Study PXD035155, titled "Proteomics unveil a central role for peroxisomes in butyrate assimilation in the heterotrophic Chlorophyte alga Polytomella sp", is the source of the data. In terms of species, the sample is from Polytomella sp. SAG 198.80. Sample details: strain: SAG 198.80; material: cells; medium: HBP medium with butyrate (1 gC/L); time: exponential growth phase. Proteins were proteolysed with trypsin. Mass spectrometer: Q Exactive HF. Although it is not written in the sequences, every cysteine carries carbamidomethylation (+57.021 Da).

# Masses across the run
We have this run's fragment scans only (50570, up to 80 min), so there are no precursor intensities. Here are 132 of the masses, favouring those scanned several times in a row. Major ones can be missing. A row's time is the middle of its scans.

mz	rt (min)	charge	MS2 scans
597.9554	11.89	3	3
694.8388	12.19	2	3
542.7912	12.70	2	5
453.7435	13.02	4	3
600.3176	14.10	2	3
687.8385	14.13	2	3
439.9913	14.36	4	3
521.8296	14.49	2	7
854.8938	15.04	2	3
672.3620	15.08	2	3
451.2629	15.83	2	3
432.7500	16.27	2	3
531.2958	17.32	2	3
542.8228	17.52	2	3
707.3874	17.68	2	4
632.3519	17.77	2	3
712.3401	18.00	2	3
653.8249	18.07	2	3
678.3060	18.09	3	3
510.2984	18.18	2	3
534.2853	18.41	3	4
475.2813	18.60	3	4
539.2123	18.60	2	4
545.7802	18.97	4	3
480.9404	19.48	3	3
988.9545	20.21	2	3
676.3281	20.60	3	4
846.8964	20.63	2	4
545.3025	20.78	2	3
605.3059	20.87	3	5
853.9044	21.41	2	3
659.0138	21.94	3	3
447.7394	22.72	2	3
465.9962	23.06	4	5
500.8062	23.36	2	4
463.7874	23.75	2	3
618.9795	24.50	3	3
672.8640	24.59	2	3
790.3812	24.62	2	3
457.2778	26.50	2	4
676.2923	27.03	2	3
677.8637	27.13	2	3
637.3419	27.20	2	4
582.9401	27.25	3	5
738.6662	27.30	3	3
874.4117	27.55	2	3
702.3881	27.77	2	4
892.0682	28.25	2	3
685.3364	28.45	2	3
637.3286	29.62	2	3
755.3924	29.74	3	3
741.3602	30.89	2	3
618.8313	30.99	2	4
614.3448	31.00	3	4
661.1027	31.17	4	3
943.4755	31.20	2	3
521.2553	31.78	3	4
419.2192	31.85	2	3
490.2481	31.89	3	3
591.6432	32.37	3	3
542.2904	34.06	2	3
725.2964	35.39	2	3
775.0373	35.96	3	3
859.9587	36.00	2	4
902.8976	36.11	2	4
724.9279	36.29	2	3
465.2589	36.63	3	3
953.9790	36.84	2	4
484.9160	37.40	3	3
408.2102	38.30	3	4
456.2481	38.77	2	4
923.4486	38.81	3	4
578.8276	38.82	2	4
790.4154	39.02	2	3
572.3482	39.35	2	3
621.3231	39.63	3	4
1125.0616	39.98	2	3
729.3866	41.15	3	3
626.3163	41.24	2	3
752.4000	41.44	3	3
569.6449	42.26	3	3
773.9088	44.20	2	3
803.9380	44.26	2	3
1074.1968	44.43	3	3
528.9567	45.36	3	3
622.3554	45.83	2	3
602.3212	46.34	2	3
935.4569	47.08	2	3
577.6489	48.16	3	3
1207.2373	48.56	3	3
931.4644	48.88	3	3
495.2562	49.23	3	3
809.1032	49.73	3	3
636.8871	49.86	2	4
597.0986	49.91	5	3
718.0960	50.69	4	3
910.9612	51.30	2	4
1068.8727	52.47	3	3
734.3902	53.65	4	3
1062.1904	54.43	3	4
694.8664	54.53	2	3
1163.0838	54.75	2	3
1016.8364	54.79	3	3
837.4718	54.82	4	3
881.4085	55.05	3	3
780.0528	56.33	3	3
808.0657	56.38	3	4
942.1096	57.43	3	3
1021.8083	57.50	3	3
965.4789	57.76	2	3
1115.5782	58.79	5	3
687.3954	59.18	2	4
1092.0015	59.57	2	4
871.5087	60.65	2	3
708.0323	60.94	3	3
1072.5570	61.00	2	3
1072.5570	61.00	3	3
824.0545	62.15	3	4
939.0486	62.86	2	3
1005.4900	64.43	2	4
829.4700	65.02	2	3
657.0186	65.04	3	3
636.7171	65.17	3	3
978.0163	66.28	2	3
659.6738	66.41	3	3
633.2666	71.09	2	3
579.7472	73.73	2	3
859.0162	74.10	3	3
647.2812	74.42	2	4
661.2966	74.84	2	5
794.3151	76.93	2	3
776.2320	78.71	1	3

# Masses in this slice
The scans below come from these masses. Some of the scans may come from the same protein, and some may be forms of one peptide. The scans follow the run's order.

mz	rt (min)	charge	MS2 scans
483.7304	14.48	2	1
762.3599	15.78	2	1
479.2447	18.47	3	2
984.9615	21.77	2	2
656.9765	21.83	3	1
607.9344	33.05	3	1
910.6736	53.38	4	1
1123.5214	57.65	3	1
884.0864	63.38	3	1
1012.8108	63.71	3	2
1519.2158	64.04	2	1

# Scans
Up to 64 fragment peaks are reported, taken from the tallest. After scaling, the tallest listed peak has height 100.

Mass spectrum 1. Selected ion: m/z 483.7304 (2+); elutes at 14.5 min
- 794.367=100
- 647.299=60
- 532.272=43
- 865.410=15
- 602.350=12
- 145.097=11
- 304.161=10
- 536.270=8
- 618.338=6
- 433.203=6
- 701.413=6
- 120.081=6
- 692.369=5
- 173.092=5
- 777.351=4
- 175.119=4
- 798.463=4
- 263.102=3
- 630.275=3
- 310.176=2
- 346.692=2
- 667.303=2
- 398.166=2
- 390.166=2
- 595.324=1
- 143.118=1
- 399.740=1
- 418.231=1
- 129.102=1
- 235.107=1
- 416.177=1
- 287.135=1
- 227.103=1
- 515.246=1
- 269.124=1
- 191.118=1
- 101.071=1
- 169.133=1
Top candidate: TAFDVEER
Probability correct: 99%
Protein: mitochondrial processing peptidase (PPAR00522_LOCUS13793, A0A7S0V6E6, Polytomella parva)
Fragment matches:
- 175.12: y(1)
- 304.16: y(2)
- 433.20: y(3)
- 532.27: y(4)
- 647.30: y(5)
- 794.37: y(6)
- 865.41: y(7)
- 173.09: b(2)
- 287.14: y(2)-17
- 416.18: y(3)-17
- 515.25: y(4)-17
- 630.28: y(5)-17
- 145.10: a(2)
- 235.11: int FD-28
- 263.10: int FD
- 120.08: imm(F)

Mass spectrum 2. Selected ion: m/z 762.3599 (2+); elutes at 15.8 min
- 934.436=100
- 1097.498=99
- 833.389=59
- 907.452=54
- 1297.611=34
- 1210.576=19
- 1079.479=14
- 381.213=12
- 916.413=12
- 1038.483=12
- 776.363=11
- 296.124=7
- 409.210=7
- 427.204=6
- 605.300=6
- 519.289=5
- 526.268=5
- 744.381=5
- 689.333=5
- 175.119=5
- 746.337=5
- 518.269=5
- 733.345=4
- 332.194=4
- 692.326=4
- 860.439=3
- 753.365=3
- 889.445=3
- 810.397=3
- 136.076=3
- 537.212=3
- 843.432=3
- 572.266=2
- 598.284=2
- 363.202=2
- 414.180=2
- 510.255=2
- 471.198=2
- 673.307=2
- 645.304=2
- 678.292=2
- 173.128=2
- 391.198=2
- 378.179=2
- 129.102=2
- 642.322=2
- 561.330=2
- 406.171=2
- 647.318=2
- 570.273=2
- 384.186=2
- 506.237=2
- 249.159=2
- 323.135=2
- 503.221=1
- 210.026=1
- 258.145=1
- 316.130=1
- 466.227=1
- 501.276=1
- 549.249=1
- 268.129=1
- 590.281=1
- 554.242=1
Top candidate: EPSLYTGSYVHDR
Probability correct: 99%
Protein: mitochondrial processing peptidase (PPAR00522_LOCUS13793, A0A7S0V6E6, Polytomella parva)
Fragment matches:
- 175.12: y(1)
- 427.20: y(3)
- 526.27: y(4)
- 689.33: y(5)
- 776.36: y(6)
- 833.39: y(7)
- 934.44: y(8)
- 549.25: y(9)(2+)
- 1210.58: y(10)
- 1297.61: y(11)
- 590.28: b(5)
- 1097.50: b(10)
- 916.41: y(8)-18
- 1079.48: y(9)-18
- 296.12: b(3)-18
- 409.21: b(4)-18
- 572.27: b(5)-18
- 673.31: b(6)-18
- 753.37: prec-18(2+)
- 136.08: imm(Y)

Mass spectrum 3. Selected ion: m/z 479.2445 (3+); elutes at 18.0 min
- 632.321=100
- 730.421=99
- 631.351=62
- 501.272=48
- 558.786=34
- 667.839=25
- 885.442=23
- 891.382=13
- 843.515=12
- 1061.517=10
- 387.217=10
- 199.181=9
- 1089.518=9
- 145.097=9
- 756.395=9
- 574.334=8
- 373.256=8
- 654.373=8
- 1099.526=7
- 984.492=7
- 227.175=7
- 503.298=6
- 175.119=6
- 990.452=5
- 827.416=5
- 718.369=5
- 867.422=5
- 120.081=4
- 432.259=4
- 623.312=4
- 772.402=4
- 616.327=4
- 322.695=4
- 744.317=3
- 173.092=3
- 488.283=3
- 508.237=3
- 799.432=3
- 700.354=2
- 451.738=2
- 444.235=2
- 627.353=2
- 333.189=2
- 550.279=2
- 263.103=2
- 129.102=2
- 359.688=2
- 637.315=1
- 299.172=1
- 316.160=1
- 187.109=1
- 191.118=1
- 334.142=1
Top candidate: TAFDVEERDVVR
Probability correct: 99%
Protein: mitochondrial processing peptidase (PPAR00522_LOCUS13793, A0A7S0V6E6, Polytomella parva)
Fragment matches:
- 175.12: y(1)
- 373.26: y(3)
- 488.28: y(4)
- 322.70: y(5)(2+)
- 387.22: y(6)(2+)
- 451.74: y(7)(2+)
- 501.27: y(8)(2+)
- 558.79: y(9)(2+)
- 632.32: y(10)(2+)
- 667.84: y(11)(2+)
- 173.09: b(2)
- 627.35: y(5)-17
- 756.40: y(6)-17
- 885.44: y(7)-17
- 623.31: y(10)-18(2+)
- 145.10: a(2)
- 263.10: int FD
- 334.14: int AFD
- 120.08: imm(F)
Probable co-eluting peptide: LLVGAAVGTR/2 at m/z 478.80, with b(2) 227.18, y(3) 333.19, y(4) 432.26, y(5) 503.30, y(6) 574.33, y(7) 631.35, y(8) 730.42

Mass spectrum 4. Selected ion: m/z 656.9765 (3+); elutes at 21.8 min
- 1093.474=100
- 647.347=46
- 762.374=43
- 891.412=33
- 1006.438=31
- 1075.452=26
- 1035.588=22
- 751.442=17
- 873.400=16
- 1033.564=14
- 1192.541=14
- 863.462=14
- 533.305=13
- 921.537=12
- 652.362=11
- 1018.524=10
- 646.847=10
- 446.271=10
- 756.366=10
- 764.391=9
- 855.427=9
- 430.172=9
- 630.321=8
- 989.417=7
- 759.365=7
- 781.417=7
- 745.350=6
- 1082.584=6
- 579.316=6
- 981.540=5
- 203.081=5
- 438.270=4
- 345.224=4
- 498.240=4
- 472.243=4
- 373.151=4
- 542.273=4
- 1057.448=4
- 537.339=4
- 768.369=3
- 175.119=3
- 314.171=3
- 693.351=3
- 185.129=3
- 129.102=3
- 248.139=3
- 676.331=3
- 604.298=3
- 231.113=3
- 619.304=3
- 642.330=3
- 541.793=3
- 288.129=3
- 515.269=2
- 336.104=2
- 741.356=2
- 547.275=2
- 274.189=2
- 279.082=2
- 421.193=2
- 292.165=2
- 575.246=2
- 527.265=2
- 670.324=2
Top candidate: LAESAFGTVSDEDNSTAVR
Probability correct: 99%
Protein: mitochondrial processing peptidase (PPAR00522_LOCUS13793, A0A7S0V6E6, Polytomella parva)
Fragment matches:
- 175.12: y(1)
- 274.19: y(2)
- 345.22: y(3)
- 446.27: y(4)
- 533.31: y(5)
- 647.35: y(6)
- 762.37: y(7)
- 891.41: y(8)
- 1006.44: y(9)
- 1093.47: y(10)
- 1192.54: y(11)
- 185.13: b(2)
- 314.17: b(3)
- 472.24: b(5)
- 619.30: b(6)
- 676.33: b(7)
- 630.32: y(6)-17
- 745.35: y(7)-17
- 873.40: y(8)-18
- 989.42: y(9)-17
- 1075.45: y(10)-18
- 759.37: b(8)-18

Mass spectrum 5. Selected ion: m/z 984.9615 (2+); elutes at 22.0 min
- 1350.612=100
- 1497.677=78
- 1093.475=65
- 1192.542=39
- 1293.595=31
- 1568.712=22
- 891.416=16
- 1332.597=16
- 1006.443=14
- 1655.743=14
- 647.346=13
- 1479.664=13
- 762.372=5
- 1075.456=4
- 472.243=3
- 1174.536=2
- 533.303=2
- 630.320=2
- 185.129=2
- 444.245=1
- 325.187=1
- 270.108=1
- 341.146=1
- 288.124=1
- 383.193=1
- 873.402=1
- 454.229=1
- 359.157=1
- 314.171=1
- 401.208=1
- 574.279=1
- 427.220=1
The same neutral mass as scan 4, in a different charge state and at about the same time. Shared peaks include scan 4's b(5), y(5), y(6), y(7), y(8), y(9), y(10) and y(11).
Top candidate: LAESAFGTVSDEDNSTAVR
Probability correct: 99%
Protein: mitochondrial processing peptidase (PPAR00522_LOCUS13793, A0A7S0V6E6, Polytomella parva)
Fragment matches:
- 533.30: y(5)
- 647.35: y(6)
- 762.37: y(7)
- 891.42: y(8)
- 1006.44: y(9)
- 1093.48: y(10)
- 1192.54: y(11)
- 1293.60: y(12)
- 1350.61: y(13)
- 1497.68: y(14)
- 1568.71: y(15)
- 1655.74: y(16)
- 185.13: b(2)
- 314.17: b(3)
- 472.24: b(5)
- 630.32: y(6)-17
- 873.40: y(8)-18
- 1075.46: y(10)-18
- 1174.54: y(11)-18
- 1332.60: y(13)-18
- 1479.66: y(14)-18
- 383.19: b(4)-18
- 454.23: b(5)-18
- 444.25: a(5)
- 359.16: int AESA

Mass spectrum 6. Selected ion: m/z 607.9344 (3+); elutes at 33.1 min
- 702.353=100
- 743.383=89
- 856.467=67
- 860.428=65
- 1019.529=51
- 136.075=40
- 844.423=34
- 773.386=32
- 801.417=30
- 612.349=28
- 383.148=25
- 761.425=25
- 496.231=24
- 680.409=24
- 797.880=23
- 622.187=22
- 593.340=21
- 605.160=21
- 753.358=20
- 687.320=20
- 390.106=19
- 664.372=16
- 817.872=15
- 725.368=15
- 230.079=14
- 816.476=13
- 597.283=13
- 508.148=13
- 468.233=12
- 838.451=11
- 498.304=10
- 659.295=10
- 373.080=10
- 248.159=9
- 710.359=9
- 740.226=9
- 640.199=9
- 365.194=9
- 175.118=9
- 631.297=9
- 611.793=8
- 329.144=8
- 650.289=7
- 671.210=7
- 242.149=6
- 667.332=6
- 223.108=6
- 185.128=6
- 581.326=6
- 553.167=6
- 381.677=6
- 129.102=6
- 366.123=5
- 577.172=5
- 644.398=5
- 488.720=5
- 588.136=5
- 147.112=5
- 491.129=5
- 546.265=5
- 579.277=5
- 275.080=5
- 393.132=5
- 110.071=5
Top candidate: CNDYSYYIMNHLTK
Probability correct: 99%
Protein: mitochondrial processing peptidase (PPAR00522_LOCUS13793, A0A7S0V6E6, Polytomella parva)
Fragment matches:
- 147.11: y(1)
- 248.16: y(2)
- 498.30: y(4)
- 612.35: y(5)
- 743.38: y(6)
- 856.47: y(7)
- 1019.53: y(8)
- 275.08: b(2)
- 390.11: b(3)
- 553.17: b(4)
- 640.20: b(5)
- 129.10: y(1)-18
- 725.37: y(6)-18
- 838.45: y(7)-18
- 373.08: b(3)-17
- 622.19: b(5)-18
- 365.19: int NHL
- 383.15: int MNH
- 496.23: int IMNH
- 110.07: imm(H)
- 136.08: imm(Y)

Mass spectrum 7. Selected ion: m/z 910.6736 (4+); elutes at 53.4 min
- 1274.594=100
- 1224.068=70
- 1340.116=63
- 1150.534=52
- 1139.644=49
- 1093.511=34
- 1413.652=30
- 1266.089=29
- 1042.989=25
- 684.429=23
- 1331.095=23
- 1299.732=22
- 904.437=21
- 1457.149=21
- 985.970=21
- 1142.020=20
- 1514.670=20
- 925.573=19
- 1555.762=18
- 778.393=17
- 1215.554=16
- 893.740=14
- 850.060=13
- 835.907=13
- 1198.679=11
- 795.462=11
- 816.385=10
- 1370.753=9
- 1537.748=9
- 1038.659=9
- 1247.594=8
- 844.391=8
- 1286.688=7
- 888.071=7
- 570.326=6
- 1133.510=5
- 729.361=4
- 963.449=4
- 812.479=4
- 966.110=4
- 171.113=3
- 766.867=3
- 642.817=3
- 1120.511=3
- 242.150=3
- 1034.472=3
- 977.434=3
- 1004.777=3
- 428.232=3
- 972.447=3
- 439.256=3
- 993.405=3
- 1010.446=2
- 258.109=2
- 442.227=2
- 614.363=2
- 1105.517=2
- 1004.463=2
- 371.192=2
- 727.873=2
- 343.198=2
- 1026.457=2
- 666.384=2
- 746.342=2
Top candidate: VAAEGLADSFMTFNTNYHDTGLFGVYGVTDRDR
Probability correct: 99%
Protein: mitochondrial processing peptidase (PPAR00522_LOCUS13793, A0A7S0V6E6, Polytomella parva)
Fragment matches:
- 642.82: y(11)(2+)
- 727.87: y(13)(2+)
- 1555.76: y(14)
- 778.39: y(14)(2+)
- 835.91: y(15)(2+)
- 904.44: y(16)(2+)
- 985.97: y(17)(2+)
- 1042.99: y(18)(2+)
- 1093.51: y(19)(2+)
- 1150.53: y(20)(2+)
- 1224.07: y(21)(2+)
- 816.39: y(21)(3+)
- 1274.59: y(22)(2+)
- 850.06: y(22)(3+)
- 1340.12: y(23)(2+)
- 893.74: y(23)(3+)
- 1413.65: y(24)(2+)
- 1457.15: y(25)(2+)
- 1514.67: y(26)(2+)
- 1133.51: y(30)(3+)
- 171.11: b(2)
- 242.15: b(3)
- 371.19: b(4)
- 428.23: y(3)-18
- 963.45: y(8)-18
- 1537.75: y(14)-18
- 1034.47: y(18)-17(2+)
- 1142.02: y(20)-17(2+)
- 1215.55: y(21)-17(2+)
- 1266.09: y(22)-17(2+)
- 1331.10: y(23)-18(2+)
- 343.20: a(4)
- 258.11: int AEG

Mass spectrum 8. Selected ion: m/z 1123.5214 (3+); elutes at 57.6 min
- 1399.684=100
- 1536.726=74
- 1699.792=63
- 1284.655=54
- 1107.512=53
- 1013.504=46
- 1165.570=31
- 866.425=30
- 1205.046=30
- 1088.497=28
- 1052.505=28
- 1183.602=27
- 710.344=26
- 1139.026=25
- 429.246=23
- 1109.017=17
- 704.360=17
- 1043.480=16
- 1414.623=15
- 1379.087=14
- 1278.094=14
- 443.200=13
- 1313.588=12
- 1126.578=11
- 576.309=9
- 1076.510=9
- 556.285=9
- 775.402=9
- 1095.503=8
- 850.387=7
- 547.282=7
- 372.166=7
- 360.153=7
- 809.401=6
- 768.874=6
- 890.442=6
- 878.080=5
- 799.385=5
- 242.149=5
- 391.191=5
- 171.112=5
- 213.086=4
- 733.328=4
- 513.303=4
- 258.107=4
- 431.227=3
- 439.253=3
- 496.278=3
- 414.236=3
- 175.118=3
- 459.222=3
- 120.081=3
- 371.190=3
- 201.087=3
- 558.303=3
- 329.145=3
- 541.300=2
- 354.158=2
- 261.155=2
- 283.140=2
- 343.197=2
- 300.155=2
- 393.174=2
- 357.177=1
Compared with scan 7, the neutral mass is about 271.12 Da lighter. Recurring here: scan 7's b(2), b(3) and b(4). Moved by the same mass, divided by the ion's charge: scan 7's y(14) to 1284.66 (y(12) here), y(16)(2+) to 768.87 (y(14)(2+) here), y(21)(2+) to 1088.50 (y(19)(2+) here), y(22)(2+) to 1139.03 (y(20)(2+) here), y(24)(2+) to 1278.09 (y(22)(2+) here).
Top candidate: VAAEGLADSFMTFNTNYHDTGLFGVYGVTDR
Probability correct: 99%
Protein: mitochondrial processing peptidase (PPAR00522_LOCUS13793, A0A7S0V6E6, Polytomella parva)
Fragment matches:
- 175.12: y(1)
- 391.19: y(3)
- 547.28: y(5)
- 710.34: y(6)
- 809.40: y(7)
- 866.43: y(8)
- 1013.50: y(9)
- 1126.58: y(10)
- 1183.60: y(11)
- 1284.66: y(12)
- 1399.68: y(13)
- 1536.73: y(14)
- 768.87: y(14)(2+)
- 1699.79: y(15)
- 1088.50: y(19)(2+)
- 1139.03: y(20)(2+)
- 1278.09: y(22)(2+)
- 1414.62: y(25)(2+)
- 171.11: b(2)
- 242.15: b(3)
- 371.19: b(4)
- 541.30: b(6)
- 343.20: a(4)
- 513.30: a(6)
- 201.09: int AE
- 258.11: int AEG
- 300.16: int EGL
- 329.15: int AAEG
- 357.18: int GLAD
- 120.08: imm(F)

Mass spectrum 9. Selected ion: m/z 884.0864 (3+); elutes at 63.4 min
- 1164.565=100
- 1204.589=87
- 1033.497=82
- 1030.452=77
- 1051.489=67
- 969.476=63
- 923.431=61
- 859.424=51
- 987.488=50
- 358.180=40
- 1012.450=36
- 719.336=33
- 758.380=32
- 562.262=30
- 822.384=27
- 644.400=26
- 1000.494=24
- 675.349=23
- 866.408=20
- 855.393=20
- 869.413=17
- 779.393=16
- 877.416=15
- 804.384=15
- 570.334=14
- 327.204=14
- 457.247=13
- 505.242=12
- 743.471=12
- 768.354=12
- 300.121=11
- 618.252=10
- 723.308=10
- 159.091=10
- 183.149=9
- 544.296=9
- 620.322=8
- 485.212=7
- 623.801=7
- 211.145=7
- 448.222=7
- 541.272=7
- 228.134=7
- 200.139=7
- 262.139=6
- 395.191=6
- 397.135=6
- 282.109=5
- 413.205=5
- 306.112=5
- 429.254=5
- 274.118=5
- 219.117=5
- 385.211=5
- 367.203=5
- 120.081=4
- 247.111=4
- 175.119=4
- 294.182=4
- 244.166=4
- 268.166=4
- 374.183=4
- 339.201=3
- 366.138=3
Top candidate: GASWTDPDSIPLM(ox)VLQTM(ox)LGGWDK
Probability correct: 90%
Protein: mitochondrial processing peptidase (PPAR00522_LOCUS13793, A0A7S0V6E6, Polytomella parva)
Fragment matches:
- 262.14: y(2)
- 448.22: y(3)
- 505.24: y(4)
- 562.26: y(5)
- 675.35: y(6)
- 822.38: y(7)
- 923.43: y(8)
- 1051.49: y(9)
- 1164.57: y(10)
- 618.25: b(6)
- 1030.45: b(10)
- 758.38: y(7)-64
- 804.38: y(7)-18
- 987.49: y(9)-64
- 485.21: b(5)-18
- 1012.45: b(10)-18
- 183.15: int IP-28
- 211.15: int IP
- 219.12: int M(ox)V-28
- 228.13: int LGG
- 247.11: int M(ox)V
- 274.12: int SW
- 282.11: int PDS-18
- 300.12: int PDS
- 358.18: int PLM(ox)
- 413.21: int PDSI
- 457.25: int PLM(ox)V
- 570.33: int PLM(ox)VL
- 159.09: imm(W)

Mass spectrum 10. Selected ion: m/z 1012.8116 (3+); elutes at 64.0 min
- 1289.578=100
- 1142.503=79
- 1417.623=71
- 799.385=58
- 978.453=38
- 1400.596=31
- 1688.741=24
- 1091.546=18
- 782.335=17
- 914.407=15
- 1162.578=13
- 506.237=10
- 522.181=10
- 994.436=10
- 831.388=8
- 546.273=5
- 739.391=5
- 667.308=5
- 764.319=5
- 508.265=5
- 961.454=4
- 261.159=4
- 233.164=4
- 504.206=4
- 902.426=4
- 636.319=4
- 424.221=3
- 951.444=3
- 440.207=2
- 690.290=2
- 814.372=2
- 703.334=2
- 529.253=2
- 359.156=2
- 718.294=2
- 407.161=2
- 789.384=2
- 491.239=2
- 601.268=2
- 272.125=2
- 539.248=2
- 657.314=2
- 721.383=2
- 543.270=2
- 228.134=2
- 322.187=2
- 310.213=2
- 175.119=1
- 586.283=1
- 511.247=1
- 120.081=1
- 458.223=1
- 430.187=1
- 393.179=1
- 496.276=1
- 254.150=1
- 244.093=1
Top candidate: FIYDQDPVIASVGDVQFMPDYQWFR
Probability correct: 99%
Protein: mitochondrial processing peptidase (PPAR00522_LOCUS13793, A0A7S0V6E6, Polytomella parva)
Fragment matches:
- 175.12: y(1)
- 322.19: y(2)
- 508.27: y(3)
- 636.32: y(4)
- 799.39: y(5)
- 914.41: y(6)
- 506.24: y(7)(2+)
- 1142.50: y(8)
- 1289.58: y(9)
- 1417.62: y(10)
- 1688.74: y(13)
- 261.16: b(2)
- 424.22: b(3)
- 539.25: b(4)
- 667.31: b(5)
- 782.34: b(6)
- 978.45: b(8)
- 1091.55: b(9)
- 1162.58: b(10)
- 491.24: y(3)-17
- 994.44: y(7)-17
- 1400.60: y(10)-17
- 764.32: b(6)-18
- 233.16: a(2)
- 228.13: int VQ
- 244.09: int DQ
- 272.13: int VGD
- 310.21: int PVI
- 359.16: int SVGD
- 504.21: int PDYQ
- 522.18: int YDQD
- 690.29: int PDYQW
- 120.08: imm(F)

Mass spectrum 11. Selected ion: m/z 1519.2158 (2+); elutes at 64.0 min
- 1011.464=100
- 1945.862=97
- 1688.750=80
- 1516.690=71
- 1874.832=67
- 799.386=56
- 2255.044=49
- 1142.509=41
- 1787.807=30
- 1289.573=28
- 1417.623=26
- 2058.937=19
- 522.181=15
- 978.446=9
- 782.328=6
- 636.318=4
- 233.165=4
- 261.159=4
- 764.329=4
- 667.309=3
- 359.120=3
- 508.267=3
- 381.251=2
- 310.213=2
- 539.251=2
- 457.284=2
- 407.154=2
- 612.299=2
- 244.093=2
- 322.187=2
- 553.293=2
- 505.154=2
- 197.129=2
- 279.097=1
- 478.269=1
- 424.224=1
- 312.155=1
Top candidate: FIYDQDPVIASVGDVQFMPDYQWFR picked at isotope +1
Probability correct: 99%
Protein: mitochondrial processing peptidase (PPAR00522_LOCUS13793, A0A7S0V6E6, Polytomella parva)
Fragment matches:
- 322.19: y(2)
- 508.27: y(3)
- 636.32: y(4)
- 799.39: y(5)
- 1011.46: y(7)
- 1142.51: y(8)
- 1289.57: y(9)
- 1417.62: y(10)
- 1516.69: y(11)
- 1688.75: y(13)
- 1787.81: y(14)
- 1874.83: y(15)
- 1945.86: y(16)
- 2058.94: y(17)
- 261.16: b(2)
- 424.22: b(3)
- 539.25: b(4)
- 667.31: b(5)
- 782.33: b(6)
- 978.45: b(8)
- 764.33: b(6)-18
- 233.17: a(2)
- 197.13: int PV
- 244.09: int DQ
- 279.10: int YD
- 310.21: int PVI
- 312.16: int DPV
- 359.12: int DQD
- 381.25: int PVIA
- 407.15: int YDQ
- 522.18: int YDQD

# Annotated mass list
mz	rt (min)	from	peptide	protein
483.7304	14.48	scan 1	TAFDVEER	mitochondrial processing peptidase (A0A7S0V6E6)
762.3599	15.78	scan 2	EPSLYTGSYVHDR	mitochondrial processing peptidase (A0A7S0V6E6)
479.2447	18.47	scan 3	TAFDVEERDVVR	mitochondrial processing peptidase (A0A7S0V6E6)
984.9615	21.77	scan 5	LAESAFGTVSDEDNSTAVR	mitochondrial processing peptidase (A0A7S0V6E6)
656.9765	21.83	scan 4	LAESAFGTVSDEDNSTAVR	mitochondrial processing peptidase (A0A7S0V6E6)
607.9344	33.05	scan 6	CNDYSYYIMNHLTK	mitochondrial processing peptidase (A0A7S0V6E6)
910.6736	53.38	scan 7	VAAEGLADSFMTFNTNYHDTGLFGVYGVTDRDR	mitochondrial processing peptidase (A0A7S0V6E6)
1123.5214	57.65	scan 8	VAAEGLADSFMTFNTNYHDTGLFGVYGVTDR	mitochondrial processing peptidase (A0A7S0V6E6)
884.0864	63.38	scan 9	GASWTDPDSIPLM(ox)VLQTM(ox)LGGWDK	mitochondrial processing peptidase (A0A7S0V6E6)
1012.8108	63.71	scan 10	FIYDQDPVIASVGDVQFMPDYQWFR	mitochondrial processing peptidase (A0A7S0V6E6)
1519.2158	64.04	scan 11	FIYDQDPVIASVGDVQFMPDYQWFR picked at isotope +1	mitochondrial processing peptidase (A0A7S0V6E6)

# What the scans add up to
- Scans 1, 2, 3, 4, 5, 6, 7, 8, 9, 10 and 11: 9 peptides of mitochondrial processing peptidase (PPAR00522_LOCUS13793, A0A7S0V6E6, Polytomella parva). These scans cover residues 256-274, 280-292, 307-330, 346-404 and 462-486 of its 494 residues.